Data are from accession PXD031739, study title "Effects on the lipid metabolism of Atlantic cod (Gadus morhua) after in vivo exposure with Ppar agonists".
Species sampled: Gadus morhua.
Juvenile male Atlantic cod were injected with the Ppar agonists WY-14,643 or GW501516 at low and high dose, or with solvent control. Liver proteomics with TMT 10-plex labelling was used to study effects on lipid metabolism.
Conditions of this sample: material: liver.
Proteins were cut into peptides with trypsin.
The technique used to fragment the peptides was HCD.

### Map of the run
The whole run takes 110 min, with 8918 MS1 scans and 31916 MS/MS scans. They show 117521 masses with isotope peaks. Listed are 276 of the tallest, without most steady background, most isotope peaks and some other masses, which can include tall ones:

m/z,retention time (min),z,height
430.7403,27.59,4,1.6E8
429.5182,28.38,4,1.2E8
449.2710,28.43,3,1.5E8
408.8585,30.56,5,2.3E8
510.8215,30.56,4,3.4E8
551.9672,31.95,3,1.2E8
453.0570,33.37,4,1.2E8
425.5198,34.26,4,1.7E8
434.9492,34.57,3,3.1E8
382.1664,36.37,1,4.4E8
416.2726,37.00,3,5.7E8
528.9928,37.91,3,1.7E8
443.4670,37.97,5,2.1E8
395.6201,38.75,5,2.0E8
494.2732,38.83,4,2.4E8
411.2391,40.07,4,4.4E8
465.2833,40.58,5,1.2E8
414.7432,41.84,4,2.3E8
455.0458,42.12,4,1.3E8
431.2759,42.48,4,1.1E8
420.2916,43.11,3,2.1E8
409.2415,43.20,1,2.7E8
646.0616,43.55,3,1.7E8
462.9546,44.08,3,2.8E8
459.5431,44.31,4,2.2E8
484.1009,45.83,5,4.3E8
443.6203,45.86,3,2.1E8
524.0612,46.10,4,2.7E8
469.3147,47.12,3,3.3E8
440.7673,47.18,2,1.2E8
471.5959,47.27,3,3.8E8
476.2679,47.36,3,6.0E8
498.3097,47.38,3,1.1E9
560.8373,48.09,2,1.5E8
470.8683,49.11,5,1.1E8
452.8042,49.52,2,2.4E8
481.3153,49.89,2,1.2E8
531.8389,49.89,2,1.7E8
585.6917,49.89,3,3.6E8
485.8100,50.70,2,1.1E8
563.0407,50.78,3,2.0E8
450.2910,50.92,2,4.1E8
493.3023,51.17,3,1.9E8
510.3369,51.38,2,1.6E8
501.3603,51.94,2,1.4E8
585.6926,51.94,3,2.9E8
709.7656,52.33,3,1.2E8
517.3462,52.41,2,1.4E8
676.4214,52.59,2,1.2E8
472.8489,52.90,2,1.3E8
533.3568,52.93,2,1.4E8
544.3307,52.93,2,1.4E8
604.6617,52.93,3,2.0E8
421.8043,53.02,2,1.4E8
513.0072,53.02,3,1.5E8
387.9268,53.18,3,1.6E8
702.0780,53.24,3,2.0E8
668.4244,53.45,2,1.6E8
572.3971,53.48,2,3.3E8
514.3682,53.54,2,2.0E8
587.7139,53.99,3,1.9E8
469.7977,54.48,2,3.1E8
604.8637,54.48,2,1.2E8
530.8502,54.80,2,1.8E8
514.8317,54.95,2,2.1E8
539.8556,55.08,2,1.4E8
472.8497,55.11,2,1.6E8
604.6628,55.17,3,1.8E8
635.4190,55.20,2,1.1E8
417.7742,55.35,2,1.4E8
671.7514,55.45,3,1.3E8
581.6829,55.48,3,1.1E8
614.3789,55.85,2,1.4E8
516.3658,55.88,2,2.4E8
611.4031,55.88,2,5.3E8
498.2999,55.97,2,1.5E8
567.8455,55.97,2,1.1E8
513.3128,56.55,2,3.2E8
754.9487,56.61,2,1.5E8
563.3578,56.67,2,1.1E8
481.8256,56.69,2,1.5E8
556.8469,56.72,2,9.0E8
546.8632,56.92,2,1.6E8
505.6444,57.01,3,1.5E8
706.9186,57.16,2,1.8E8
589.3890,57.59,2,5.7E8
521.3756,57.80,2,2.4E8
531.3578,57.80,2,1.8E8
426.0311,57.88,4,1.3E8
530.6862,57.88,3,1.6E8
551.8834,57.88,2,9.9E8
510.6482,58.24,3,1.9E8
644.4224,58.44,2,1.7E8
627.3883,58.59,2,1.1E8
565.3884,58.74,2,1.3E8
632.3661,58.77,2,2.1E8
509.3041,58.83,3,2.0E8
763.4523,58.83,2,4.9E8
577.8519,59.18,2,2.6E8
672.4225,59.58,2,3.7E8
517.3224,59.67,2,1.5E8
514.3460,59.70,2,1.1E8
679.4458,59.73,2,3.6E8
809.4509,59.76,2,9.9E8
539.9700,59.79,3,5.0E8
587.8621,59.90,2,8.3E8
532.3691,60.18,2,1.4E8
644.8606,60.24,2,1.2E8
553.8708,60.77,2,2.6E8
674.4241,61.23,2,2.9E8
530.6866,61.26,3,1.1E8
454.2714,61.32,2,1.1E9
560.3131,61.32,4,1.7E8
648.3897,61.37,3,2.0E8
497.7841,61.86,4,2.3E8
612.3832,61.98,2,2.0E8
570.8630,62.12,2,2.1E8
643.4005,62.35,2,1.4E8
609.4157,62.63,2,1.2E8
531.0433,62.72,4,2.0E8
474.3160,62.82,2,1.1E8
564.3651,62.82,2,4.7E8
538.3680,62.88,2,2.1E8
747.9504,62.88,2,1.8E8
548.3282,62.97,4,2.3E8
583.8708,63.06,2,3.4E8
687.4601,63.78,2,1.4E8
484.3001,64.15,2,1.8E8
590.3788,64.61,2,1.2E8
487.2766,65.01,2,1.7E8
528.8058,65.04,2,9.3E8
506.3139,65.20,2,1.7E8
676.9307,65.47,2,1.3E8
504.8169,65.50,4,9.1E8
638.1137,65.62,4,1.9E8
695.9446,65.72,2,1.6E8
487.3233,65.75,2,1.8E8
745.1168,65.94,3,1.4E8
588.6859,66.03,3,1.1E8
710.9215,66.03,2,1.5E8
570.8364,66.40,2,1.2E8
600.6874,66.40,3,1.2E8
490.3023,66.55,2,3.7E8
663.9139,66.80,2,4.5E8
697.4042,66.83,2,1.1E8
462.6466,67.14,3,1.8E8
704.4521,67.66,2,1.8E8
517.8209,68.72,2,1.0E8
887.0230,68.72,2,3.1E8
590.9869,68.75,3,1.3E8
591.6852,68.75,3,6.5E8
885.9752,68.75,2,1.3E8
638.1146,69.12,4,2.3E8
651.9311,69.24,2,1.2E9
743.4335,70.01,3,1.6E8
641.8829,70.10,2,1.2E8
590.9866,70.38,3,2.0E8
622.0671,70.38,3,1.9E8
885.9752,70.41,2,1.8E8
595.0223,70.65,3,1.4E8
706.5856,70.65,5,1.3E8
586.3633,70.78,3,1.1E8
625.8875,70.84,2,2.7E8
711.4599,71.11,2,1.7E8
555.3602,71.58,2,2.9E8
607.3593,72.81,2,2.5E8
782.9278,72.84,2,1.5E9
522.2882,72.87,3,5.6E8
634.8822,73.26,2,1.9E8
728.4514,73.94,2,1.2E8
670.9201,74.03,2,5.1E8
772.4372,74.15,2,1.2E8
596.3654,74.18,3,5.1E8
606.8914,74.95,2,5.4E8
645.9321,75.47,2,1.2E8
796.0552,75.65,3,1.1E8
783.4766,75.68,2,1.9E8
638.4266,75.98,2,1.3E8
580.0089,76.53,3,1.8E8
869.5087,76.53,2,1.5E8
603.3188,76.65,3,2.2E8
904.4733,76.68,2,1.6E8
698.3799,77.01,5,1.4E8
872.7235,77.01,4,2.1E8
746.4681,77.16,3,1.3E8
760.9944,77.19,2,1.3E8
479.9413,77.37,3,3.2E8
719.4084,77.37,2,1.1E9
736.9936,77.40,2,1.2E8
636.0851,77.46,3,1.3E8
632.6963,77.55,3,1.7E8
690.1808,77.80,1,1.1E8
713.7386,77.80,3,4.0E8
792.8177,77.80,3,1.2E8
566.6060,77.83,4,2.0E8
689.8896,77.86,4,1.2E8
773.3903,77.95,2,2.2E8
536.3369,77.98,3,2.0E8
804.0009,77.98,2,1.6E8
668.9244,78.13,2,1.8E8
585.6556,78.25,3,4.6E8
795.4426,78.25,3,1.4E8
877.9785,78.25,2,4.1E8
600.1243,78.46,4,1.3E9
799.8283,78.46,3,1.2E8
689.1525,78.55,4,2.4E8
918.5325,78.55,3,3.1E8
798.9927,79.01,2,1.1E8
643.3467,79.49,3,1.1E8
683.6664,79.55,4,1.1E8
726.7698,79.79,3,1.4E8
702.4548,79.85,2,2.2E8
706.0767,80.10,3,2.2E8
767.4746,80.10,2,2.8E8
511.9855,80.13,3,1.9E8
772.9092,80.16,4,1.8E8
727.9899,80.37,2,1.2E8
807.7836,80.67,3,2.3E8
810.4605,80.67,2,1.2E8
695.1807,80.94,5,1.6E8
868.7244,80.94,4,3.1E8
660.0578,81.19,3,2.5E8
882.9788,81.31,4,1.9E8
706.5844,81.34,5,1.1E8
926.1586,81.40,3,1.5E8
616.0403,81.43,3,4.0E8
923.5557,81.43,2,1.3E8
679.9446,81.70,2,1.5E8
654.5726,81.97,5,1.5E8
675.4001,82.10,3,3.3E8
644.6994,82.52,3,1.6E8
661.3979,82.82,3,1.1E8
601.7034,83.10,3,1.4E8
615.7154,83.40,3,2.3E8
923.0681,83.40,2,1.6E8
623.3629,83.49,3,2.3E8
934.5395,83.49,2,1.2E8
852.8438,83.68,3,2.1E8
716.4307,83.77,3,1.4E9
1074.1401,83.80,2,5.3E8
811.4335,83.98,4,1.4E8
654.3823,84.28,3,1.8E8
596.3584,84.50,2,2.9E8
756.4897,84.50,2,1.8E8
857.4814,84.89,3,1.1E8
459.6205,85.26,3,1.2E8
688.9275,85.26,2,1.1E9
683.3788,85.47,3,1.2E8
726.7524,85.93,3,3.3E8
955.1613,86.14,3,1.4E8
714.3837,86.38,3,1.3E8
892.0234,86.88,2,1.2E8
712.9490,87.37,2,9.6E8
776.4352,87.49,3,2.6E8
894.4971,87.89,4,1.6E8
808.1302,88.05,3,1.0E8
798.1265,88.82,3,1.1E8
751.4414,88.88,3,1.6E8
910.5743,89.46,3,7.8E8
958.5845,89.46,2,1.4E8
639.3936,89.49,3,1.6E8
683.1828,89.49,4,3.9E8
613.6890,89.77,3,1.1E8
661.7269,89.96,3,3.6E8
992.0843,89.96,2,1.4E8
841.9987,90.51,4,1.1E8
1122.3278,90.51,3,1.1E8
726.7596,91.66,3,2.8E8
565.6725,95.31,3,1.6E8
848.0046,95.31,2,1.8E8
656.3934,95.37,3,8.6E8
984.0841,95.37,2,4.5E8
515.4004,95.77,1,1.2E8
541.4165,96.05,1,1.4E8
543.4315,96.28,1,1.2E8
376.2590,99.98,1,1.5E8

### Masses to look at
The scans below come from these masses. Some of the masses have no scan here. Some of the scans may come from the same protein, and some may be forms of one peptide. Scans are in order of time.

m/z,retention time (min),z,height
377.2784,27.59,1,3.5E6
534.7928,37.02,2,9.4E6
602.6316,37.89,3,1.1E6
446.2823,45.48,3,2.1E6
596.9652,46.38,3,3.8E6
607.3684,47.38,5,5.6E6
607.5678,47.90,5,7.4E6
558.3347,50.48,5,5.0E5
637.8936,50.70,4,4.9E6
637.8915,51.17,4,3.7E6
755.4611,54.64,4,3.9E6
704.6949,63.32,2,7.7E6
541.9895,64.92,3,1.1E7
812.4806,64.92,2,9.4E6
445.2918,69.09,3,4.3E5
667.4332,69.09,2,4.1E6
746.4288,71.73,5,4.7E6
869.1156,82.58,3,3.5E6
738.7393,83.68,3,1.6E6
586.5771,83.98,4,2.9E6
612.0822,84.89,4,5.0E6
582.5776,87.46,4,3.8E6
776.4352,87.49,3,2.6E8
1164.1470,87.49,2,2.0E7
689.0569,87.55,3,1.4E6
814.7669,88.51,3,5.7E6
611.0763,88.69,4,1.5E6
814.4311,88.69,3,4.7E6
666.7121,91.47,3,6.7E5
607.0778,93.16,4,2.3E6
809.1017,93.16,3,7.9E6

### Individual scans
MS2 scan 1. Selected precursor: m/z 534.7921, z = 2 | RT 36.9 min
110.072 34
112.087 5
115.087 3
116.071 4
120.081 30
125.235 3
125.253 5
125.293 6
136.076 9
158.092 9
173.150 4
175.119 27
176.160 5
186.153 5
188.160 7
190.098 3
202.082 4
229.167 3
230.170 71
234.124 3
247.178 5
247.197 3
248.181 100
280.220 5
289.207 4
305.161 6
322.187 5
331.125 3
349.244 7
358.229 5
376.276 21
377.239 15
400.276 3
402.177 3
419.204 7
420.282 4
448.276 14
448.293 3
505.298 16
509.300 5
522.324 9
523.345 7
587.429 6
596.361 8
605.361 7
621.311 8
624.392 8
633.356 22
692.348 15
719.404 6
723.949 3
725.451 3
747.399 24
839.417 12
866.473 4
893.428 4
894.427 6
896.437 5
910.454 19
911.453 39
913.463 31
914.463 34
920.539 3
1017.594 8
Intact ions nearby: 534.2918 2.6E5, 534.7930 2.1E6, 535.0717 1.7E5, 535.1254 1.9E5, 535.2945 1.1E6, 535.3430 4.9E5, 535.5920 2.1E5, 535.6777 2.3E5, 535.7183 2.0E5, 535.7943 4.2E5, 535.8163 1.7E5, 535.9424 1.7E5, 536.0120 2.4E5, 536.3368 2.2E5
Putative peptide: [TMT6plex]-FAGQNFR (99%)
Annotated peaks: y1 = 175.119 | y2 = 322.187 | y5 = 621.311 | y6 = 692.348 | b1 = 377.239 | b2 = 448.276 | b3 = 505.298 | b4 = 633.356 | b5 = 747.399 | y1-17 = 158.092 | y2-17 = 305.161 | y3-17 = 419.204 | a1 = 349.244 | a2 = 420.282 | a4 = 605.361 | a5 = 719.404 | imm. R-17 = 112.087 | imm. F = 120.081 | tag ion = 230.170

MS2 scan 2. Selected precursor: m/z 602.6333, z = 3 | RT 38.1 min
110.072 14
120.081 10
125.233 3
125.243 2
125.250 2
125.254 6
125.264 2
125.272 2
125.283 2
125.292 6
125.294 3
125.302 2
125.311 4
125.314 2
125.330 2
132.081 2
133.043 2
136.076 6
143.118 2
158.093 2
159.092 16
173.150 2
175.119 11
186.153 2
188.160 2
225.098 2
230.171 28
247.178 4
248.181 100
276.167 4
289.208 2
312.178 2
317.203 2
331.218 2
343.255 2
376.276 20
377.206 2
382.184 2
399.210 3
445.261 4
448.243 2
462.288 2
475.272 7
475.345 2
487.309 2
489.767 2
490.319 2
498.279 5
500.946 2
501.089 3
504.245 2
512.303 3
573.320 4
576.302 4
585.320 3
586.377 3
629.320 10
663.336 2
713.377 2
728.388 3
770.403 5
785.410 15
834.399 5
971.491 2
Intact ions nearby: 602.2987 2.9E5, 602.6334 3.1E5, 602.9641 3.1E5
Putative peptide: [TMT6plex]-M[Oxidation]AQSNGWGVMVSHR via the M+1 peak (99%)
Annotated peaks: y1 = 175.119 | y2 = 312.178 | y3 = 399.210 | y4 = 498.279 | y5 = 629.320 | y6 = 728.388 | y7 = 785.410 | y8 = 971.491 | b1 = 377.206 | b2 = 448.243 | b3 = 576.302 | b4 = 663.336 | b6 = 834.399 | y1-17 = 158.093 | y3-17 = 382.184 | b3-64 = 512.303 | b5-64 = 713.377 | b6-64 = 770.403 | imm. H = 110.072 | imm. W = 159.092 | tag ion = 230.171

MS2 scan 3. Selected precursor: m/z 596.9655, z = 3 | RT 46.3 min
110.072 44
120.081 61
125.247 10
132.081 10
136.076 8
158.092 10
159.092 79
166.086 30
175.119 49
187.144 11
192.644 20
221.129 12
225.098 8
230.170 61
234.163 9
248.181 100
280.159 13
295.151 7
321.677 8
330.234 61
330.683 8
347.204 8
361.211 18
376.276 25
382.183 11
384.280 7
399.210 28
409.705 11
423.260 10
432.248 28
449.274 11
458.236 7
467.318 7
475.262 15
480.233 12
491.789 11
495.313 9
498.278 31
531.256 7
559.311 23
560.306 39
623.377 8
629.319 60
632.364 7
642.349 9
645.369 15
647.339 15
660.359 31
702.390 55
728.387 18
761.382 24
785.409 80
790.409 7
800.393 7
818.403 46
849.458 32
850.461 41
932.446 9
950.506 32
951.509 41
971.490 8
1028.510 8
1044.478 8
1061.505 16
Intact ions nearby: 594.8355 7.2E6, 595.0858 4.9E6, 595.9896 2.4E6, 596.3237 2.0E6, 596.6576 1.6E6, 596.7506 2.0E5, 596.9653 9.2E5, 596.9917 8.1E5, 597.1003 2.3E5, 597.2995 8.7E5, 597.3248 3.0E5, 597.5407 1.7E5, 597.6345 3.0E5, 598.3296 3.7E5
Putative peptide: [TMT6plex]-MAQSNGWGVMVSHR (99%)
Annotated peaks: y1 = 175.119 | y3 = 399.210 | y4 = 498.278 | y5 = 629.319 | y6 = 728.387 | y7 = 785.409 | y8 = 971.490 | y9 = 1028.510 | b1 = 361.211 | b2 = 432.248 | b3 = 560.306 | b4 = 647.339 | b5 = 761.382 | b6 = 818.403 | b8 = 1061.505 | y1-17 = 158.092 | y2-17 = 295.151 | y3-17 = 382.183 | b6-18 = 800.393 | b8-17 = 1044.478 | a6 = 790.409 | SH internal = 225.098 | imm. H = 110.072 | imm. W = 159.092 | tag ion = 230.170

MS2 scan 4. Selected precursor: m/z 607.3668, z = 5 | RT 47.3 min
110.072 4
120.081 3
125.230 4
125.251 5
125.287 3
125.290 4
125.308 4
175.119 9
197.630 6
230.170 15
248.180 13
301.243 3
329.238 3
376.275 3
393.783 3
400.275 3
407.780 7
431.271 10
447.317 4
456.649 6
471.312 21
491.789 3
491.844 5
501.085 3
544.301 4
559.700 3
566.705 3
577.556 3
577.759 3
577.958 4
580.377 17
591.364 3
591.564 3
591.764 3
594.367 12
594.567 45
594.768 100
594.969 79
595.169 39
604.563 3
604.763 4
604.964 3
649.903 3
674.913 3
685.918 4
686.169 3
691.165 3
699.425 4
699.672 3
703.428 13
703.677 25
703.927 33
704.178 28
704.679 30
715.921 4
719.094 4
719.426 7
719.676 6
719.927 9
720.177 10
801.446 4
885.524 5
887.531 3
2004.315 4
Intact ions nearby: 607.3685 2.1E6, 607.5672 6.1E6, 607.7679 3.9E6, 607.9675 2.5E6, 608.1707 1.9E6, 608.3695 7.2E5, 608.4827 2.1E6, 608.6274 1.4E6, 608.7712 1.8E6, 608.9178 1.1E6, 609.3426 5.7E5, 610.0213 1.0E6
Putative peptide: no reliable match

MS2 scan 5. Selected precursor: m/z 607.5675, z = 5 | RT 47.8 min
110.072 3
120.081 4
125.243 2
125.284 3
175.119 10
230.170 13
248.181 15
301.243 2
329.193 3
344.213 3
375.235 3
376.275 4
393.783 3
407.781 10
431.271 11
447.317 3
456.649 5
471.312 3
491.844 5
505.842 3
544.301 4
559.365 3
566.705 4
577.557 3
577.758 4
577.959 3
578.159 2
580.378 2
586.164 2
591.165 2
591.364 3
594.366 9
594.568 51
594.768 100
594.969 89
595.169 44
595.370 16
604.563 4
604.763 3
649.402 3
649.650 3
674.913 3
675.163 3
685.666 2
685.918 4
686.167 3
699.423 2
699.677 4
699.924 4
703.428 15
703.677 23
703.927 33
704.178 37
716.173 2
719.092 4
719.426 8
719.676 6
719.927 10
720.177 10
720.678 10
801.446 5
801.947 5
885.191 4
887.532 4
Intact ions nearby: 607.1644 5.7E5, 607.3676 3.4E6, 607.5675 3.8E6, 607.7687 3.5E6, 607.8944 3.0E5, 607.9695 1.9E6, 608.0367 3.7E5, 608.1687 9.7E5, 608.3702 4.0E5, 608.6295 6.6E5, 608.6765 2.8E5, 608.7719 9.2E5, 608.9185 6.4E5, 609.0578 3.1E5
Putative peptide: [TMT6plex]-NLK[TMT6plex]PVK[TMT6plex]PM[Oxidation]QFLGDK[TMT6plex]ETVR via the M+1 peak (45%)
Annotated peaks: y1 = 175.119 | y3 = 375.235 | y5^2+ = 431.271 | b1 = 344.213 | b3^2+ = 407.781 | b5^2+ = 505.842 | b6^3+ = 456.649 | parent-64^5+ = 594.568 | imm. F = 120.081 | tag ion = 230.170 | parent-64^5+ iso1 = 594.768 | parent-64^5+ iso2 = 594.969 | parent-64^5+ iso3 = 595.169

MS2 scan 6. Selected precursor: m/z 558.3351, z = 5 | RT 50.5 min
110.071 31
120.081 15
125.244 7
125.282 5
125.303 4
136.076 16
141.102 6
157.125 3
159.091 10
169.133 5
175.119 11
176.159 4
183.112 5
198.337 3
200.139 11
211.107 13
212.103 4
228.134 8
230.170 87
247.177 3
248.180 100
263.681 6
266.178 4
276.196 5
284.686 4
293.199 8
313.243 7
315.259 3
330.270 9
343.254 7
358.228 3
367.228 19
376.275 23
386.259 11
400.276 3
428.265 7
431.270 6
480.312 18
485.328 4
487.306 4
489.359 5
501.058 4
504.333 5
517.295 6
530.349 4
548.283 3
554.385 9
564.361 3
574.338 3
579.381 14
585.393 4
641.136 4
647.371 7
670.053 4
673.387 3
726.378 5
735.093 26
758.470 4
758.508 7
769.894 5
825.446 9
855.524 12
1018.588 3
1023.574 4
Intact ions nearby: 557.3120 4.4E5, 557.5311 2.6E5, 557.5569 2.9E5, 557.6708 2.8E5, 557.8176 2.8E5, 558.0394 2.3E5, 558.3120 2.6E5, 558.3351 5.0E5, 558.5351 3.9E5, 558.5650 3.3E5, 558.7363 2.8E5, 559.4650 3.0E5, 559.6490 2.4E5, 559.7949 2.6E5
Putative peptide: NLK[TMT6plex]PVK[TMT6plex]PMQFLGDK[TMT6plex]ETVR (75%)
Annotated peaks: y1 = 175.119 | y5^2+ = 431.270 | y7^2+ = 517.295 | y9^2+ = 647.371 | y12^2+ = 825.446 | y15^3+ = 735.093 | b2 = 228.134 | b3 = 585.393 | b3^2+ = 293.199 | b2-17 = 211.107 | b3-17^2+ = 284.686 | a2 = 200.139 | imm. F = 120.081 | tag ion = 230.170

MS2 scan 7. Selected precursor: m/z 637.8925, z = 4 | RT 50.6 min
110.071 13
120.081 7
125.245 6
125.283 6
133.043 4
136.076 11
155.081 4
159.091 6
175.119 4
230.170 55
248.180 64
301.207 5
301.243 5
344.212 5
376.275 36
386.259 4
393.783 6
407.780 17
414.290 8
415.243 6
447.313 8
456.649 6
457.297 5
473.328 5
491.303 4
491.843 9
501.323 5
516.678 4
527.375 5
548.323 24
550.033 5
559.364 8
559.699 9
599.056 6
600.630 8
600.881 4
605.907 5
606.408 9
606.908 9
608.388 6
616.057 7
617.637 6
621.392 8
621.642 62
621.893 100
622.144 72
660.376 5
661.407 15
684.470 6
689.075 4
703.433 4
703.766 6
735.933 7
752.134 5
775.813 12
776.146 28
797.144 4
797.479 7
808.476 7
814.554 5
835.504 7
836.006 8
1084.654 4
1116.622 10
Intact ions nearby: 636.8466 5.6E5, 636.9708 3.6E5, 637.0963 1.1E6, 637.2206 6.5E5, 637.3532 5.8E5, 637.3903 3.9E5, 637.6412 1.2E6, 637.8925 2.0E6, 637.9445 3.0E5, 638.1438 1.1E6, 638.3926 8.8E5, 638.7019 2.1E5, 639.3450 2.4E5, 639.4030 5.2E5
Putative peptide: [TMT6plex]-NLK[TMT6plex]PVK[TMT6plex]PM[Oxidation]QFLGDK[TMT6plex] via the M+1 peak (95%)
Annotated peaks: y1 = 376.275 | y2 = 491.303 | y3 = 548.323 | y4 = 661.407 | y5 = 808.476 | b1 = 344.212 | b2 = 457.297 | b3 = 814.554 | b3^2+ = 407.780 | b6^2+ = 684.470 | b6^3+ = 456.649 | y8-64 = 1116.622 | parent-64^4+ = 621.642 | imm. F = 120.081 | tag ion = 230.170 | parent-64^4+ iso1 = 621.893 | parent-64^4+ iso2 = 622.144

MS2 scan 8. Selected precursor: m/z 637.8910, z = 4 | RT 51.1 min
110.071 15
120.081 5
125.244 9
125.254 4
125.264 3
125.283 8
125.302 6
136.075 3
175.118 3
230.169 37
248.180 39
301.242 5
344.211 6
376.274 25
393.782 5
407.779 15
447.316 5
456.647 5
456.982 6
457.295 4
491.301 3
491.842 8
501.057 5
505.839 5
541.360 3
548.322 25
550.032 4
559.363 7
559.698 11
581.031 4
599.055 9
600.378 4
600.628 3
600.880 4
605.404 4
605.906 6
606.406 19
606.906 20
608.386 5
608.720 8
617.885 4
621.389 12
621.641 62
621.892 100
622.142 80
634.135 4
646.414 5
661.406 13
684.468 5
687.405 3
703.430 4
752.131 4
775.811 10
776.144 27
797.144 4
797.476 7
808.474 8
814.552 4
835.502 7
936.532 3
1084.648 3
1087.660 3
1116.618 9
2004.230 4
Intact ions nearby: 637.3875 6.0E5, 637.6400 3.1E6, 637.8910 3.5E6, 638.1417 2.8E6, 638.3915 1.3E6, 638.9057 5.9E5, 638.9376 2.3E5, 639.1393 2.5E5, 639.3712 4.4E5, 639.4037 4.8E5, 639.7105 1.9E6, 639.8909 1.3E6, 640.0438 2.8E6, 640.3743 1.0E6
Putative peptide: [TMT6plex]-NLK[TMT6plex]PVK[TMT6plex]PM[Oxidation]QFLGDK[TMT6plex] via the M+1 peak (95%)
Annotated peaks: y1 = 376.274 | y2 = 491.301 | y3 = 548.322 | y4 = 661.406 | y5 = 808.474 | y6 = 936.532 | b1 = 344.211 | b2 = 457.295 | b3 = 814.552 | b3^2+ = 407.779 | b5^2+ = 505.839 | b6^2+ = 684.468 | b6^3+ = 456.647 | y8-64 = 1116.618 | parent-64^4+ = 621.641 | imm. F = 120.081 | tag ion = 230.169 | b6^3+ iso1 = 456.982 | parent-64^4+ iso1 = 621.892 | parent-64^4+ iso2 = 622.142

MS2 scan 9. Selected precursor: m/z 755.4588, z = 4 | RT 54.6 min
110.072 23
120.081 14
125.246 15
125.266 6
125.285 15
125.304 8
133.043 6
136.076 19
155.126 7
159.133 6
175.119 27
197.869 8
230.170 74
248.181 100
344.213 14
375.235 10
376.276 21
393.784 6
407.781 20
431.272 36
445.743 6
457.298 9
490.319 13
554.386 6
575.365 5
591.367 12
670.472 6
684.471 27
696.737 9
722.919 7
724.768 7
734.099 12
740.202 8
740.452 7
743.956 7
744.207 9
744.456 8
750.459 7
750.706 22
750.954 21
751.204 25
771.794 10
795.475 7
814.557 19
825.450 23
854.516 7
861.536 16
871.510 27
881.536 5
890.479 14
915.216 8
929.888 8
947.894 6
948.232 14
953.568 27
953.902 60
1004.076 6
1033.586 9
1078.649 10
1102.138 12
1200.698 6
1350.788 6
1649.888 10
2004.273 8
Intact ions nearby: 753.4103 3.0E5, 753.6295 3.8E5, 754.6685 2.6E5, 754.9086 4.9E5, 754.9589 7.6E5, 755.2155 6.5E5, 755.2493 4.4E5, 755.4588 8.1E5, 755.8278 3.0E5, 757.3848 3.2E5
Putative peptide: [TMT6plex]-NLK[TMT6plex]PVK[TMT6plex]PMQFLGDK[TMT6plex]ETVR via the M+2 peak (99%)
Annotated peaks: y1 = 175.119 | y3 = 375.235 | y5 = 861.536 | y5^2+ = 431.272 | y7 = 1033.586 | y12 = 1649.888 | y12^2+ = 825.450 | y13^2+ = 1004.076 | y15^2+ = 1102.138 | b1 = 344.213 | b2 = 457.298 | b3 = 814.557 | b3^2+ = 407.781 | b6^2+ = 684.471 | b9^3+ = 575.365 | b13^2+ = 1078.649 | b15^3+ = 881.536 | b16^3+ = 915.216 | b17^3+ = 948.232 | parent-18^4+ = 750.459 | parent-17^4+ = 750.706 | K[TMT6plex]PV internal = 554.386 | imm. F = 120.081 | tag ion = 230.170 | parent-17^4+ iso1 = 750.954 | parent-17^4+ iso2 = 751.204

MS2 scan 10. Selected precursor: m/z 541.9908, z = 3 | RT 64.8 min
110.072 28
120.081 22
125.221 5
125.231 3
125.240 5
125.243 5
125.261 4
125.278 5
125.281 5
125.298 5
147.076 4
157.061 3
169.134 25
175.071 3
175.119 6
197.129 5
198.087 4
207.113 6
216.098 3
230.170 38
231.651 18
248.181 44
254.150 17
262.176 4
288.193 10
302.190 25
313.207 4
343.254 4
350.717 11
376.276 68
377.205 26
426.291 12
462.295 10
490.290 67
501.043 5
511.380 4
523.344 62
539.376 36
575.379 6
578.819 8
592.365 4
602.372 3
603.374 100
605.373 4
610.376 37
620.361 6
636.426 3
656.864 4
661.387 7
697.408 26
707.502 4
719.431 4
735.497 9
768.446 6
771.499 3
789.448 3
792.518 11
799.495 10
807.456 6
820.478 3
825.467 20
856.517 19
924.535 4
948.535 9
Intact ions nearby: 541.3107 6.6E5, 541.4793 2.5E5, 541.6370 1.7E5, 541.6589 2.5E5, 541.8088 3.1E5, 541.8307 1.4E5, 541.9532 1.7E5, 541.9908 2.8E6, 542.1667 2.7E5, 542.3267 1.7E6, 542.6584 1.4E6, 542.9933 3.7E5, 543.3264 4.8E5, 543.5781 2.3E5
Putative peptide: [TMT6plex]-M[Oxidation]ILPVGASSFK[TMT6plex] (99%)
Annotated peaks: y1 = 376.276 | y2 = 523.344 | y2^2+ = 262.176 | y3 = 610.376 | y4 = 697.408 | y5 = 768.446 | y6 = 825.467 | y7 = 924.535 | b1 = 377.205 | b2 = 490.290 | b3 = 603.374 | b5 = 799.495 | b6 = 856.517 | y3-18 = 592.365 | y6-18 = 807.456 | b2-64 = 426.291 | b3-64 = 539.376 | b4-64 = 636.426 | b5-64 = 735.497 | b6-64 = 792.518 | a2 = 462.295 | a3 = 575.379 | a5 = 771.499 | SS-28 internal = 147.076 | SS-18 internal = 157.061 | PV-28 internal = 169.134 | SS internal = 175.071 | PV internal = 197.129 | GAS-18 internal = 198.087 | GAS internal = 216.098 | PVG internal = 254.150 | imm. F = 120.081 | tag ion = 230.170

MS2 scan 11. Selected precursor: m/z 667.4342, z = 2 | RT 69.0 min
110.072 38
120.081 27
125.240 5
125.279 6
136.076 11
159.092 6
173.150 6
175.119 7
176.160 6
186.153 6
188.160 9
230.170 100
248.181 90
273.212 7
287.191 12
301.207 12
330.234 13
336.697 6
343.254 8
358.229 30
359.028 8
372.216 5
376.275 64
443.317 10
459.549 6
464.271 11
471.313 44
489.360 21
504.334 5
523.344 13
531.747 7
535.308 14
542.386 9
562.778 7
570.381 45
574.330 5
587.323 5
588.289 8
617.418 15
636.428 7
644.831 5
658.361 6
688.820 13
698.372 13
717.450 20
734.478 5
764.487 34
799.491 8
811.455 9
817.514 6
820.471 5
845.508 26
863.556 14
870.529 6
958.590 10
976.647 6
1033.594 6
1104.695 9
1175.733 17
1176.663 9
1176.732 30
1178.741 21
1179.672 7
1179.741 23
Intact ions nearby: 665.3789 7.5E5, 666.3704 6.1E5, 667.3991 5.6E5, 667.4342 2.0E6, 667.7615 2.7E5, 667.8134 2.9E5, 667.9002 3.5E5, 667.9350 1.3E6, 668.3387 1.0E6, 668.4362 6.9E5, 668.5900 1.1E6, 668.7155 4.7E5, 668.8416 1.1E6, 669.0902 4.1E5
Putative peptide: [TMT6plex]-GALVFQLK[TMT6plex] (99%)
Annotated peaks: y1 = 376.275 | y2 = 489.360 | y3 = 617.418 | y4 = 764.487 | y5 = 863.556 | y6 = 976.647 | b1 = 287.191 | b2 = 358.229 | b3 = 471.313 | b4 = 570.381 | b5 = 717.450 | b6 = 845.508 | b7 = 958.590 | a2 = 330.234 | a3 = 443.317 | a4 = 542.386 | a6 = 817.514 | imm. F = 120.081 | tag ion = 230.170

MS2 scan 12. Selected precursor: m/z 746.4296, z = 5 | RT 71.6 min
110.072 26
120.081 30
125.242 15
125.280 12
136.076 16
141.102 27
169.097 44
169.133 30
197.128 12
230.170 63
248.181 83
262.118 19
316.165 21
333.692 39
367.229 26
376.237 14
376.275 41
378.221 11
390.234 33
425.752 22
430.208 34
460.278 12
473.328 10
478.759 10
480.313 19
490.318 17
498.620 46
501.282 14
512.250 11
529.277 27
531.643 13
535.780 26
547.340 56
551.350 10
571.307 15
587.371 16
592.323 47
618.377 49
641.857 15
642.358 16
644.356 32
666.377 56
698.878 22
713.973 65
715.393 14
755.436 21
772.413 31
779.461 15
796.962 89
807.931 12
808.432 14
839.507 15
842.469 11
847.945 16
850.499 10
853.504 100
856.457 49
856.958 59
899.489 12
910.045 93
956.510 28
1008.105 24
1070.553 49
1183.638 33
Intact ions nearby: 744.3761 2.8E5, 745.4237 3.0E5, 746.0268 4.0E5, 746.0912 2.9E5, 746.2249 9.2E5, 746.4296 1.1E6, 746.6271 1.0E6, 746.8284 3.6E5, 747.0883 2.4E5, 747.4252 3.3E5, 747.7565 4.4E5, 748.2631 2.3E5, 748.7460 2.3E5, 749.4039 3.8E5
Putative peptide: [TMT6plex]-HIADLAGNK[TMT6plex]DVILPVPAFNVINGGSHAGNK[TMT6plex] via the M+2 peak (99%)
Annotated peaks: y1 = 376.275 | y2 = 490.318 | y3 = 547.340 | y4 = 618.377 | y5 = 755.436 | y5^2+ = 378.221 | y6 = 842.469 | y7 = 899.489 | y8 = 956.510 | y8^2+ = 478.759 | y9 = 1070.553 | y9^2+ = 535.780 | y10 = 1183.638 | y10^2+ = 592.323 | y11^2+ = 641.857 | y12^2+ = 698.878 | y13^2+ = 772.413 | y14^2+ = 807.931 | y15^2+ = 856.457 | y15^3+ = 571.307 | b1 = 367.229 | b2 = 480.313 | b3 = 551.350 | b4 = 666.377 | b4^2+ = 333.692 | b5 = 779.461 | b5^2+ = 390.234 | b6 = 850.499 | b6^2+ = 425.752 | b9^3+ = 460.278 | b10^3+ = 498.620 | b11^2+ = 796.962 | b11^3+ = 531.643 | b12^2+ = 853.504 | b13^2+ = 910.045 | b15^2+ = 1008.105 | y15-17^2+ = 847.945 | PA-28 internal = 141.102 | PA internal = 169.097 | PV-28 internal = 169.133 | PV internal = 197.128 | FN internal = 262.118 | PAF internal = 316.165 | PAFN internal = 430.208 | PAFNV internal = 529.277 | PAFNVI internal = 642.358 | GNK[TMT6plex]D internal = 644.356 | imm. H = 110.072 | imm. F = 120.081 | tag ion = 230.170 | y14^2+ iso1 = 808.432 | y15^2+ iso1 = 856.958

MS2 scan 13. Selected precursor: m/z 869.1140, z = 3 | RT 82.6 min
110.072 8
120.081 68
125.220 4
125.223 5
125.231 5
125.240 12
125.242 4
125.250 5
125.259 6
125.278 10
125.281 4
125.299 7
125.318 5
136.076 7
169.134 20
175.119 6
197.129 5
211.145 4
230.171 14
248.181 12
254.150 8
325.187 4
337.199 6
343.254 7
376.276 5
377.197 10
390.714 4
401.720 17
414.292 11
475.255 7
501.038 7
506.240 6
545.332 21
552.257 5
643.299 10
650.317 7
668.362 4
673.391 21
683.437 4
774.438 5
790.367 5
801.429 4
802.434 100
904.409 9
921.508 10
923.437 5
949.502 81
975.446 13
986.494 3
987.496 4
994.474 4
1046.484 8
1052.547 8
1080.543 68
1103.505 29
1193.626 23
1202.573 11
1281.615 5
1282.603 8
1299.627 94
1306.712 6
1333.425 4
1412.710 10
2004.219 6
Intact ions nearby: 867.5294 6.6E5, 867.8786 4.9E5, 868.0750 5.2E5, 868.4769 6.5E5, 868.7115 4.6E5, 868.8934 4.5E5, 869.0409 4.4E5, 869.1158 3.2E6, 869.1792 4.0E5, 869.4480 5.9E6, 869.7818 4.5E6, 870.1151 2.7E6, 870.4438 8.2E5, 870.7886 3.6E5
Putative peptide: [TMT6plex]-LAMQEFMILPVGAANFHEAMR (99%)
Annotated peaks: y1 = 175.119 | y3 = 377.197 | y4 = 506.240 | y5 = 643.299 | y6 = 790.367 | y7 = 904.409 | y8 = 975.446 | y9 = 1046.484 | y10 = 1103.505 | y10^2+ = 552.257 | y11 = 1202.573 | y12 = 1299.627 | y12^2+ = 650.317 | y13 = 1412.710 | b1 = 343.254 | b2 = 414.292 | b3 = 545.332 | b4 = 673.391 | b5 = 802.434 | b6 = 949.502 | b7 = 1080.543 | b8 = 1193.626 | b9 = 1306.712 | y12-18 = 1281.615 | y12-17 = 1282.603 | a5 = 774.438 | a6 = 921.508 | a7 = 1052.547 | PV-28 internal = 169.134 | PV internal = 197.129 | LP internal = 211.145 | PVG internal = 254.150 | PVGA internal = 325.187 | imm. H = 110.072 | imm. F = 120.081 | tag ion = 230.171

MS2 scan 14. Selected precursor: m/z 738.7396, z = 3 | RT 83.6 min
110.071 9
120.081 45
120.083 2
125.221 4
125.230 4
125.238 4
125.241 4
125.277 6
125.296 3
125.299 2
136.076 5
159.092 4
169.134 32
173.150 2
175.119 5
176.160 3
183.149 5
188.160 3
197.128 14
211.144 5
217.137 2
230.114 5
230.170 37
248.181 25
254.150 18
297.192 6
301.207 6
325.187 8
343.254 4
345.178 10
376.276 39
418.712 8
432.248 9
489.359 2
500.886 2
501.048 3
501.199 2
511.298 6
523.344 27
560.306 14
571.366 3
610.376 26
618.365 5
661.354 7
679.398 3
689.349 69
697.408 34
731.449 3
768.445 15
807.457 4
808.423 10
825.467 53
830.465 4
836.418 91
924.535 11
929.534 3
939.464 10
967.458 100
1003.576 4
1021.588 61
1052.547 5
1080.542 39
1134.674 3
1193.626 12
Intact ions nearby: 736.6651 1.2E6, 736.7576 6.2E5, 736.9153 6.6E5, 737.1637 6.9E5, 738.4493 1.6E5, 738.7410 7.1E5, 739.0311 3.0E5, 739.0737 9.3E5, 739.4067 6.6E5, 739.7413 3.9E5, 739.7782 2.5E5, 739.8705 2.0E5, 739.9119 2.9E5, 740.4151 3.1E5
Compared with scan 10, the neutral mass is about 590.25 Da heavier. Shared peaks include that scan's y1, y2, y3, y4, y5, y6 and y7. Shifted by that mass: scan 10's b1 to 967.458 (b6 here), b2 to 1080.542 (b7 here), b3 to 1193.626 (b8 here).
Putative peptide: [TMT6plex]-AMQEFMILPVGASSFK[TMT6plex] (99%)
Annotated peaks: y1 = 376.276 | y2 = 523.344 | y3 = 610.376 | y4 = 697.408 | y5 = 768.445 | y6 = 825.467 | y7 = 924.535 | y8 = 1021.588 | y8^2+ = 511.298 | y9 = 1134.674 | b1 = 301.207 | b2 = 432.248 | b3 = 560.306 | b4 = 689.349 | b5 = 836.418 | b6 = 967.458 | b7 = 1080.542 | b8 = 1193.626 | y4-18 = 679.398 | y6-18 = 807.457 | y8-18 = 1003.576 | a4 = 661.354 | a5 = 808.423 | a6 = 939.464 | a7 = 1052.547 | PV-28 internal = 169.134 | LP-28 internal = 183.149 | PV internal = 197.128 | LP internal = 211.144 | PVG internal = 254.150 | PVGA internal = 325.187 | imm. F = 120.081 | tag ion = 230.170

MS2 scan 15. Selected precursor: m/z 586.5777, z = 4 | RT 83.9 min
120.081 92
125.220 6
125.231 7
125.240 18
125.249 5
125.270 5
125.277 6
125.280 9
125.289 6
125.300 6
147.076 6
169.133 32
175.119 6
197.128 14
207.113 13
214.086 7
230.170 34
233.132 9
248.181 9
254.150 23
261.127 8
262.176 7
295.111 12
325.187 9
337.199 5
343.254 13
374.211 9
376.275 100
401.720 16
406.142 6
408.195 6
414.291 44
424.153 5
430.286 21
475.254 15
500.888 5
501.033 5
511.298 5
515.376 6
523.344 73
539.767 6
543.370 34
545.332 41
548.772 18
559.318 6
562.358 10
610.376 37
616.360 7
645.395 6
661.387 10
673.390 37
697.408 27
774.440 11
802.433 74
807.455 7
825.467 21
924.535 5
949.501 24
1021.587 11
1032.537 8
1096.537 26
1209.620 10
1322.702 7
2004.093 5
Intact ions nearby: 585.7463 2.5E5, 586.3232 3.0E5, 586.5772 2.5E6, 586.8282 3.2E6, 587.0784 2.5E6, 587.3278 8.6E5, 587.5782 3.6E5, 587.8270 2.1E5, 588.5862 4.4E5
Against scan 10, this peptide measures about 719.33 Da heavier. The peaks in common include that scan's y1, y2, y2^2+, y3, y4, y6 and y7. Shifted by that mass: that scan's b1 to 1096.537 (b7 here), b2 to 1209.620 (b8 here), b3 to 1322.702 (b9 here).
Putative peptide: [TMT6plex]-LAMQEFM[Oxidation]ILPVGASSFK[TMT6plex] (99%)
Annotated peaks: y1 = 376.275 | y2 = 523.344 | y2^2+ = 262.176 | y3 = 610.376 | y4 = 697.408 | y6 = 825.467 | y7 = 924.535 | y8 = 1021.587 | y8^2+ = 511.298 | b1 = 343.254 | b2 = 414.291 | b3 = 545.332 | b4 = 673.390 | b5 = 802.433 | b6 = 949.501 | b7 = 1096.537 | b8 = 1209.620 | b9 = 1322.702 | y6-18 = 807.455 | b7-64 = 1032.537 | a4 = 645.395 | a5 = 774.440 | PV-28 internal = 169.133 | PV internal = 197.128 | M[Oxidation]I-28 internal = 233.132 | PVG internal = 254.150 | M[Oxidation]I internal = 261.127 | FM[Oxidation] internal = 295.111 | PVGA internal = 325.187 | M[Oxidation]IL internal = 374.211 | EFM[Oxidation]-18 internal = 406.142 | FM[Oxidation]I internal = 408.195 | EFM[Oxidation] internal = 424.153 | imm. F = 120.081 | tag ion = 230.170

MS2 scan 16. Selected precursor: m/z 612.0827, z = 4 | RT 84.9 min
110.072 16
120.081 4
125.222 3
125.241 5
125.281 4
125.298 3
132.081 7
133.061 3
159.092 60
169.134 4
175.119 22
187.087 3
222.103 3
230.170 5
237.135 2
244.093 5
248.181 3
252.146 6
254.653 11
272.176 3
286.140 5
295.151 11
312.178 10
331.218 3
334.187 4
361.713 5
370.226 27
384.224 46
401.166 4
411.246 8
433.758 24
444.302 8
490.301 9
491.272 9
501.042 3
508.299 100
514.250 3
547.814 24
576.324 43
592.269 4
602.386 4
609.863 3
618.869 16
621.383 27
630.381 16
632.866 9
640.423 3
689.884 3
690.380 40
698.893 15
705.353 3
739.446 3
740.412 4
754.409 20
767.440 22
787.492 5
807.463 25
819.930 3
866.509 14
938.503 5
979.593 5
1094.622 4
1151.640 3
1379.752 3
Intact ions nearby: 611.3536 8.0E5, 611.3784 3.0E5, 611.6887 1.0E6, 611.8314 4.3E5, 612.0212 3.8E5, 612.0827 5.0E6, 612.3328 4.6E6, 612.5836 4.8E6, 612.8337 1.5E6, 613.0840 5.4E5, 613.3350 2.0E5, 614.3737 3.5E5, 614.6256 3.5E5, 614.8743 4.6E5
Putative peptide: [TMT6plex]-TLWHVLDGIDQMWLPVHR (99%)
Annotated peaks: y1 = 175.119 | y2 = 312.178 | y3 = 411.246 | y4 = 508.299 | y4^2+ = 254.653 | y5 = 621.383 | y6 = 807.463 | y7 = 938.503 | b1 = 331.218 | b2 = 444.302 | b3 = 630.381 | b4 = 767.440 | b4^2+ = 384.224 | b5 = 866.509 | b5^2+ = 433.758 | b6 = 979.593 | b6^2+ = 490.301 | b7 = 1094.622 | b7^2+ = 547.814 | b8 = 1151.640 | b8^2+ = 576.324 | b9^2+ = 632.866 | b10 = 1379.752 | b10^2+ = 690.380 | b11^2+ = 754.409 | b12^2+ = 819.930 | y2-17 = 295.151 | y4-17 = 491.272 | a3 = 602.386 | a4 = 739.446 | HV internal = 237.135 | DQ internal = 244.093 | LDG internal = 286.140 | PVH internal = 334.187 | DGID internal = 401.166 | imm. H = 110.072 | imm. W = 159.092 | tag ion = 230.170
Looks chimeric with: [TMT6plex]-LSPLFINLISDQSR (3+, m/z 611.35): y5 = 592.269 | b4 = 640.423 | y6 = 705.353 | b5 = 787.492

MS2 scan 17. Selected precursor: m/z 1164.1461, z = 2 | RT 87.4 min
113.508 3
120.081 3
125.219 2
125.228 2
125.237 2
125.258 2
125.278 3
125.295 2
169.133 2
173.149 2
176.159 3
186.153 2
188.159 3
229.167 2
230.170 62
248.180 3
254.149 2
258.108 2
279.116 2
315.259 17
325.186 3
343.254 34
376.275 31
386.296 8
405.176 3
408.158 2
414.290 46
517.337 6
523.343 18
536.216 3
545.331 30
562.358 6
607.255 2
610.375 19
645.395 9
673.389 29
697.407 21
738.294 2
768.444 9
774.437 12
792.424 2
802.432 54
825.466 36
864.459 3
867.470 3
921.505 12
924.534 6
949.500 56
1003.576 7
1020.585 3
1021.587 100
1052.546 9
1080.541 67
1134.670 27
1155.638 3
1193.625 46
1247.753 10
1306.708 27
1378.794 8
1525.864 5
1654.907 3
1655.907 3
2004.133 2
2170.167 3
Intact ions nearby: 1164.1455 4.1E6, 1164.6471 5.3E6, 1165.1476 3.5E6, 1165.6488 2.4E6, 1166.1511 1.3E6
Relative to scan 15, the neutral mass is about 16.00 Da lighter. The peaks in common include that scan's b6, y1, y2, y3, y4, y6, y7 and y8. Shifted by that mass: that scan's b7 to 1080.541, b8 to 1193.625, b9 to 1306.708.
Putative peptide: [TMT6plex]-LAMQEFMILPVGASSFK[TMT6plex] (99%)
Annotated peaks: y1 = 376.275 | y2 = 523.343 | y3 = 610.375 | y4 = 697.407 | y5 = 768.444 | y6 = 825.466 | y7 = 924.534 | y8 = 1021.587 | y9 = 1134.670 | y10 = 1247.753 | y11 = 1378.794 | y12 = 1525.864 | y13 = 1654.907 | b1 = 343.254 | b2 = 414.290 | b3 = 545.331 | b4 = 673.389 | b5 = 802.432 | b6 = 949.500 | b7 = 1080.541 | b8 = 1193.625 | b9 = 1306.708 | y8-18 = 1003.576 | a1 = 315.259 | a2 = 386.296 | a3 = 517.337 | a4 = 645.395 | a5 = 774.437 | a6 = 921.505 | a7 = 1052.546 | parent-17^2+ = 1155.638 | PVG internal = 254.149 | QE internal = 258.108 | FM internal = 279.116 | PVGA internal = 325.186 | QEF internal = 405.176 | EFM internal = 408.158 | MQEF internal = 536.216 | imm. F = 120.081 | tag ion = 230.170 | y13 iso1 = 1655.907

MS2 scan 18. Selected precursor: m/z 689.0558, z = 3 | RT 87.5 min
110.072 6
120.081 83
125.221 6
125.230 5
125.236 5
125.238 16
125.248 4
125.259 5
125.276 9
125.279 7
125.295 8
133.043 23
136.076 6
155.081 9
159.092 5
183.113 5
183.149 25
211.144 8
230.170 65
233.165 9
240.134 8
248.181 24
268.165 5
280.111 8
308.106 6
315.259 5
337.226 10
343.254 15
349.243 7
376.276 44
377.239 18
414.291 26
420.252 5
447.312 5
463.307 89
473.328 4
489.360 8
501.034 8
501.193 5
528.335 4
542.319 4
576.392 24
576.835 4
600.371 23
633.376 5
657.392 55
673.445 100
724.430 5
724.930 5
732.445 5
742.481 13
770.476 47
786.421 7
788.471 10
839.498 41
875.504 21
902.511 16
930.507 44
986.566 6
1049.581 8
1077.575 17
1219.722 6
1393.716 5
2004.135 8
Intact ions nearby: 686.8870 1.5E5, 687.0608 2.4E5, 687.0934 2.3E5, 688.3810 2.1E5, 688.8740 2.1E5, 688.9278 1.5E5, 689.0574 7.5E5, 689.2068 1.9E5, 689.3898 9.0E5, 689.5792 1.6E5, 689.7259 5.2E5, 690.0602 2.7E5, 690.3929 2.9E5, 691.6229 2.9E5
Putative peptide: [TMT6plex]-LAWGLC[Carbamidomethyl]FLSDPISK[TMT6plex] (99%)
Annotated peaks: y1 = 376.276 | y2 = 463.307 | y3 = 576.392 | y4 = 673.445 | y4^2+ = 337.226 | y5 = 788.471 | y6 = 875.504 | b1 = 343.254 | b2 = 414.291 | b3 = 600.371 | b4 = 657.392 | b5 = 770.476 | b6 = 930.507 | b7 = 1077.575 | a1 = 315.259 | a5 = 742.481 | a6 = 902.511 | a7 = 1049.581 | PI-28 internal = 183.149 | PI internal = 211.144 | C[Carbamidomethyl]F-28 internal = 280.111 | C[Carbamidomethyl]F internal = 308.106 | imm. F = 120.081 | imm. C(cam) = 133.043 | imm. W = 159.092 | tag ion = 230.170

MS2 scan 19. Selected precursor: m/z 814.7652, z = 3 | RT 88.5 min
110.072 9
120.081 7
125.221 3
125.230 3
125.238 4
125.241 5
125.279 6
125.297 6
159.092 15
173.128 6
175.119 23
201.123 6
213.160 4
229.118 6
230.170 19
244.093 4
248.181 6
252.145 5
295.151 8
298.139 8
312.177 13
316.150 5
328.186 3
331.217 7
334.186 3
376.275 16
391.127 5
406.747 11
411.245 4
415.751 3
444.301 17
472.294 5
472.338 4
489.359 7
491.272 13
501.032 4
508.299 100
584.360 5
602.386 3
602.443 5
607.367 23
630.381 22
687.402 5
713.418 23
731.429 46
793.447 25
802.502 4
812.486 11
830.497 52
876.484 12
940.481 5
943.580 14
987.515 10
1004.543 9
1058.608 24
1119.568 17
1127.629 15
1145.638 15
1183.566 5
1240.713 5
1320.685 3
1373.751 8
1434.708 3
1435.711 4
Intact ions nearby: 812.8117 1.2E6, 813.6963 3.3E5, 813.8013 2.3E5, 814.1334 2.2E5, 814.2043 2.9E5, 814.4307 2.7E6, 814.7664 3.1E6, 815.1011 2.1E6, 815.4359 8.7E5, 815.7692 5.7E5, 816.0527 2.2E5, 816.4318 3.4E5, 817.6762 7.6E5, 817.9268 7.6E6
Putative peptide: [TMT6plex]-TLWTVLDSIDQM[Oxidation]WVPVHR via the M+1 peak (99%)
Annotated peaks: y1 = 175.119 | y2 = 312.177 | y3 = 411.245 | y4 = 508.299 | y5 = 607.367 | y6 = 793.447 | y7 = 940.481 | y9 = 1183.566 | b1 = 331.217 | b2 = 444.301 | b3 = 630.381 | b4 = 731.429 | b5 = 830.497 | b6 = 943.580 | b7 = 1058.608 | b8 = 1145.638 | b10 = 1373.751 | y2-17 = 295.151 | y4-17 = 491.272 | y7-64 = 876.484 | y8-64 = 1004.543 | y9-64 = 1119.568 | y12-64 = 1434.708 | b4-18 = 713.418 | b5-18 = 812.486 | b8-18 = 1127.629 | b9-18 = 1240.713 | a3 = 602.386 | a5 = 802.502 | TV-28 internal = 173.128 | TV internal = 201.123 | VL internal = 213.160 | LD internal = 229.118 | DQ internal = 244.093 | LDS-18 internal = 298.139 | LDS internal = 316.150 | VLD internal = 328.186 | PVH internal = 334.186 | DQM[Oxidation] internal = 391.127 | imm. H = 110.072 | imm. W = 159.092 | tag ion = 230.170 | y12-64 iso1 = 1435.711

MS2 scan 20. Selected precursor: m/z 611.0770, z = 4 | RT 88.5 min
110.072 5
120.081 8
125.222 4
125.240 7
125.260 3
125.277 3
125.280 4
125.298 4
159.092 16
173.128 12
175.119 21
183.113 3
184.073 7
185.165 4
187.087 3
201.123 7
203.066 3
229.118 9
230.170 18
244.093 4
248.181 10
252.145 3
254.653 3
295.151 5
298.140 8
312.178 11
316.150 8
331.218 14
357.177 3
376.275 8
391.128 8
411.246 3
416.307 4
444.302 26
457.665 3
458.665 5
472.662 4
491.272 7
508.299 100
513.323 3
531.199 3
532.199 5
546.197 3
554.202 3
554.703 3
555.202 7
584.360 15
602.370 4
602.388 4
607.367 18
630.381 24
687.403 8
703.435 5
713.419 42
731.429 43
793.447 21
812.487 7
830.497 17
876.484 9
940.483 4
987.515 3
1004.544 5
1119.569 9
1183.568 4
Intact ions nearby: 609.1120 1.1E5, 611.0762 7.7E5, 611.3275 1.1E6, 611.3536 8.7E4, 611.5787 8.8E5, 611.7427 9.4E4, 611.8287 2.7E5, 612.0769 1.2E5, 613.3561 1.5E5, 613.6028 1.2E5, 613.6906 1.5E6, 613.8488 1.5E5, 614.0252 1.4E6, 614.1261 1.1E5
Putative peptide: [TMT6plex]-TLWTVLDSIDQM[Oxidation]WVPVHR (99%)
Annotated peaks: y1 = 175.119 | y2 = 312.178 | y3 = 411.246 | y4 = 508.299 | y4^2+ = 254.653 | y5 = 607.367 | y6 = 793.447 | y7 = 940.483 | y9 = 1183.568 | b1 = 331.218 | b2 = 444.302 | b3 = 630.381 | b4 = 731.429 | b5 = 830.497 | y2-17 = 295.151 | y4-17 = 491.272 | y7-64 = 876.484 | y8-64 = 1004.544 | y9-64 = 1119.569 | b4-18 = 713.419 | b5-18 = 812.487 | a2 = 416.307 | a3 = 602.388 | a4 = 703.435 | TV-28 internal = 173.128 | TV-18 internal = 183.113 | TV internal = 201.123 | DS internal = 203.066 | LD internal = 229.118 | DQ internal = 244.093 | LDS-18 internal = 298.140 | LDS internal = 316.150 | IDQ internal = 357.177 | DQM[Oxidation] internal = 391.128 | imm. H = 110.072 | imm. W = 159.092 | tag ion = 230.170

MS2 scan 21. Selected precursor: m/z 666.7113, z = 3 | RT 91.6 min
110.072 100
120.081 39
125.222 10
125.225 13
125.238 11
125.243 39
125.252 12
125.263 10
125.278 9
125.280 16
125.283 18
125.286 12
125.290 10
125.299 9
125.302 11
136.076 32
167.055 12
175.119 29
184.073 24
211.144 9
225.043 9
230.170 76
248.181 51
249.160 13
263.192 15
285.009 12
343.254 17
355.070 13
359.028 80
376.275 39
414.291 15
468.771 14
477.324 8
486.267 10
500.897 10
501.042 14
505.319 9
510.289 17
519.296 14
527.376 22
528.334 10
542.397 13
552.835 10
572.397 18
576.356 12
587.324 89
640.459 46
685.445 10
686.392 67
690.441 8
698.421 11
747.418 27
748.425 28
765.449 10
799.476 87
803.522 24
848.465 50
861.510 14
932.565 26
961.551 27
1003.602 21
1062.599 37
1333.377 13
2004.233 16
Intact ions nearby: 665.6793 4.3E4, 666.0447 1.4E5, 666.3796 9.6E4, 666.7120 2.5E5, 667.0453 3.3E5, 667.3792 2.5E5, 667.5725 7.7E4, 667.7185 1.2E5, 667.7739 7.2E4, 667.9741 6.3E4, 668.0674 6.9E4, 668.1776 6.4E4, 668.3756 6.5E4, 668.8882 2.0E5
Putative peptide: [TMT6plex]-IEDVLHTLTGAMSLLR (98%)
Annotated peaks: y1 = 175.119 | y7 = 747.418 | y8 = 848.465 | y9 = 961.551 | y10 = 1062.599 | b1 = 343.254 | b3 = 587.324 | b4 = 686.392 | b5 = 799.476 | b6^2+ = 468.771 | b7^2+ = 519.296 | b7-18^2+ = 510.289 | imm. H = 110.072 | tag ion = 230.170

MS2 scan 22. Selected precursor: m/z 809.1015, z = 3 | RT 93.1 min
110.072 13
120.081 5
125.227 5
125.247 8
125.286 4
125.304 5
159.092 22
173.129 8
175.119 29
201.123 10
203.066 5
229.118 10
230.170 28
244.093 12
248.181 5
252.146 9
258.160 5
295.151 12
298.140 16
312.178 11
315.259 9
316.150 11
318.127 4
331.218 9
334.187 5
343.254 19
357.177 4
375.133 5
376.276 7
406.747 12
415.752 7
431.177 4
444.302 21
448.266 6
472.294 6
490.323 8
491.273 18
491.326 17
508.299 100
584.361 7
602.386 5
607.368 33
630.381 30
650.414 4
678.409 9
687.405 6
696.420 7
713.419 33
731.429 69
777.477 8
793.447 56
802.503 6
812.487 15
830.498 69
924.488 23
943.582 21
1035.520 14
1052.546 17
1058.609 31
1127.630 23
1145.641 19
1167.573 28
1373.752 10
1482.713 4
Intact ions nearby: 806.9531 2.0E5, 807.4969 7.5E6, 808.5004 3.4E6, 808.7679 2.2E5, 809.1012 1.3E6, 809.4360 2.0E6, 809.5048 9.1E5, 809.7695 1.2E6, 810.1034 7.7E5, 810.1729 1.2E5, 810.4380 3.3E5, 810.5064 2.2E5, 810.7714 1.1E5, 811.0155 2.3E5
Compared with scan 20, the neutral mass is about 16.00 Da lighter. Shared peaks include that scan's b3, b4, b5, y1, y2, y4, y5 and y6. Moved by the same mass: scan 20's y7 to 924.488, y9 to 1167.573.
Putative peptide: [TMT6plex]-TLWTVLDSIDQMWVPVHR (99%)
Annotated peaks: y1 = 175.119 | y2 = 312.178 | y4 = 508.299 | y5 = 607.368 | y6 = 793.447 | y7 = 924.488 | y8 = 1052.546 | y9 = 1167.573 | y12 = 1482.713 | b1 = 331.218 | b2 = 444.302 | b3 = 630.381 | b4 = 731.429 | b5 = 830.498 | b6 = 943.582 | b7 = 1058.609 | b8 = 1145.641 | b10 = 1373.752 | y2-17 = 295.151 | y4-17 = 491.273 | y8-17 = 1035.520 | b4-18 = 713.419 | b5-18 = 812.487 | b8-18 = 1127.630 | a3 = 602.386 | a5 = 802.503 | TV-28 internal = 173.129 | TV internal = 201.123 | DS internal = 203.066 | LD internal = 229.118 | DQ internal = 244.093 | LDS-18 internal = 298.140 | LDS internal = 316.150 | MW internal = 318.127 | PVH internal = 334.187 | IDQ internal = 357.177 | DQM internal = 375.133 | DSID internal = 431.177 | imm. H = 110.072 | imm. W = 159.092 | tag ion = 230.170

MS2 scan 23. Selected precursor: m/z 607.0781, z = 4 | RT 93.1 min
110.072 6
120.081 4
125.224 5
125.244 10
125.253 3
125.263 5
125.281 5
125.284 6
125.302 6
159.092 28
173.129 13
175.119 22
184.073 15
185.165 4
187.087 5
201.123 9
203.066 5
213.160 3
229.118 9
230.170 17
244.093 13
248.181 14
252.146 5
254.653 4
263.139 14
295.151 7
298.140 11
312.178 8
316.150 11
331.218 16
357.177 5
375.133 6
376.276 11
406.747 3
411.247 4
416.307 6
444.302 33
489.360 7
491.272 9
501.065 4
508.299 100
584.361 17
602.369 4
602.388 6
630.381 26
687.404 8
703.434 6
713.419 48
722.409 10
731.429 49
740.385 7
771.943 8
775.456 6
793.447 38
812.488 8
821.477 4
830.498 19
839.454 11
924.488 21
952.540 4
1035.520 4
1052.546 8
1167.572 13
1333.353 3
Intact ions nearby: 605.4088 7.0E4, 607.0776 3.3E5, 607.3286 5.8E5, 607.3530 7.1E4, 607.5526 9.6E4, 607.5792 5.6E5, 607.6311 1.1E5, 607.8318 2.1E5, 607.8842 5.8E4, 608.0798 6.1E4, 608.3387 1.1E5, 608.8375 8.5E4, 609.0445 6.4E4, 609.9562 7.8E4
Same neutral mass as scan 22, in a different charge state and at about the same time. The peaks in common include that scan's b5, y1, y2, y4, y6, y7, y8 and y9.
Putative peptide: [TMT6plex]-TLWTVLDSIDQMWVPVHR (99%)
Annotated peaks: y1 = 175.119 | y2 = 312.178 | y3 = 411.247 | y4 = 508.299 | y4^2+ = 254.653 | y6 = 793.447 | y7 = 924.488 | y8 = 1052.546 | y9 = 1167.572 | b1 = 331.218 | b2 = 444.302 | b3 = 630.381 | b4 = 731.429 | b5 = 830.498 | y2-17 = 295.151 | y4-17 = 491.272 | y8-17 = 1035.520 | b4-18 = 713.419 | b5-18 = 812.488 | a2 = 416.307 | a3 = 602.388 | a4 = 703.434 | TV-28 internal = 173.129 | VL-28 internal = 185.165 | TV internal = 201.123 | DS internal = 203.066 | VL internal = 213.160 | LD internal = 229.118 | DQ internal = 244.093 | LDS-18 internal = 298.140 | LDS internal = 316.150 | IDQ internal = 357.177 | DQM internal = 375.133 | imm. H = 110.072 | imm. W = 159.092 | tag ion = 230.170

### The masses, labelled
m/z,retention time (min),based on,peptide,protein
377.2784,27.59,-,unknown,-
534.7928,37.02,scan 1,[TMT6plex]-FAGQNFR,ENO1
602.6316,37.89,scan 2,[TMT6plex]-M[Oxidation]AQSNGWGVMVSHR via the M+1 peak,ENO1
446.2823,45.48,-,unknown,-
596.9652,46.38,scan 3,[TMT6plex]-MAQSNGWGVMVSHR,ENO1
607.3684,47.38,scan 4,unknown,-
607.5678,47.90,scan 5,[TMT6plex]-NLK[TMT6plex]PVK[TMT6plex]PM[Oxidation]QFLGDK[TMT6plex]ETVR via the M+1 peak (only a guess),"Phosphoglycerate mutase (A0A8C4Z5Y0), if the peptide is right"
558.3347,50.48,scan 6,NLK[TMT6plex]PVK[TMT6plex]PMQFLGDK[TMT6plex]ETVR (uncertain),"Phosphoglycerate mutase (A0A8C4Z5Y0), if the peptide is right"
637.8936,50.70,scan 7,[TMT6plex]-NLK[TMT6plex]PVK[TMT6plex]PM[Oxidation]QFLGDK[TMT6plex] via the M+1 peak,Phosphoglycerate mutase (A0A8C4Z5Y0)
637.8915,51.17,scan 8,[TMT6plex]-NLK[TMT6plex]PVK[TMT6plex]PM[Oxidation]QFLGDK[TMT6plex] via the M+1 peak,Phosphoglycerate mutase (A0A8C4Z5Y0)
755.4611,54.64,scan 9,[TMT6plex]-NLK[TMT6plex]PVK[TMT6plex]PMQFLGDK[TMT6plex]ETVR via the M+2 peak,Phosphoglycerate mutase (A0A8C4Z5Y0)
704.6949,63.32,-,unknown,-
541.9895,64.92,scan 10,[TMT6plex]-M[Oxidation]ILPVGASSFK[TMT6plex],ENO1
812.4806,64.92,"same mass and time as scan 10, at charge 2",[TMT6plex]-M[Oxidation]ILPVGASSFK[TMT6plex],ENO1
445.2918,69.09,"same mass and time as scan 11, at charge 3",[TMT6plex]-GALVFQLK[TMT6plex],Afadin (A0A8C5BLU1)
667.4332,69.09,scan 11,[TMT6plex]-GALVFQLK[TMT6plex],Afadin (A0A8C5BLU1)
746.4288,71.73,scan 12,[TMT6plex]-HIADLAGNK[TMT6plex]DVILPVPAFNVINGGSHAGNK[TMT6plex] via the M+2 peak,a variant or close relative of ENO1
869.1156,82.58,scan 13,[TMT6plex]-LAMQEFMILPVGAANFHEAMR,a variant or close relative of ENO1
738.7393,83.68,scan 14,[TMT6plex]-AMQEFMILPVGASSFK[TMT6plex],ENO1
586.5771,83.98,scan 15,[TMT6plex]-LAMQEFM[Oxidation]ILPVGASSFK[TMT6plex],ENO1
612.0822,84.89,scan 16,[TMT6plex]-TLWHVLDGIDQMWLPVHR,a variant or close relative of Phosphoglycerate mutase (A0A8C4Z5Y0)
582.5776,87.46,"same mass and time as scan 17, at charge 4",[TMT6plex]-LAMQEFMILPVGASSFK[TMT6plex],ENO1
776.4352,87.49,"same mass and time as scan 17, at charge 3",[TMT6plex]-LAMQEFMILPVGASSFK[TMT6plex],ENO1
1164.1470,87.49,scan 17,[TMT6plex]-LAMQEFMILPVGASSFK[TMT6plex],ENO1
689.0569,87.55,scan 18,[TMT6plex]-LAWGLC[Carbamidomethyl]FLSDPISK[TMT6plex],trabd
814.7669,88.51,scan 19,[TMT6plex]-TLWTVLDSIDQM[Oxidation]WVPVHR via the M+1 peak,Phosphoglycerate mutase (A0A8C4Z5Y0)
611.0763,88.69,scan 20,[TMT6plex]-TLWTVLDSIDQM[Oxidation]WVPVHR,Phosphoglycerate mutase (A0A8C4Z5Y0)
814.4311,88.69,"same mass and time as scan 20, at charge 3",[TMT6plex]-TLWTVLDSIDQM[Oxidation]WVPVHR,Phosphoglycerate mutase (A0A8C4Z5Y0)
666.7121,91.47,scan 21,[TMT6plex]-IEDVLHTLTGAMSLLR,Afadin (A0A8C5BLU1)
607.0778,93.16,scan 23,[TMT6plex]-TLWTVLDSIDQMWVPVHR,Phosphoglycerate mutase (A0A8C4Z5Y0)
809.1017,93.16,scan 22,[TMT6plex]-TLWTVLDSIDQMWVPVHR,Phosphoglycerate mutase (A0A8C4Z5Y0)

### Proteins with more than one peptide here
- Scans 1, 2, 3, 10, 12, 13, 14, 15 and 17: 7 peptides of phosphopyruvate hydratase (ENO1, A0A8C5BAC7) or of its close relatives.
- Scans 7, 8, 9, 16, 19, 20, 22 and 23: 4 peptides of Phosphoglycerate mutase (A0A8C4Z5Y0) or of its close relatives. Scans 5 and 6 may belong here too.
- Scans 11 and 21: 2 peptides of Afadin (A0A8C5BLU1). These scans cover residues 358-365 and 748-763 of its 1889 residues.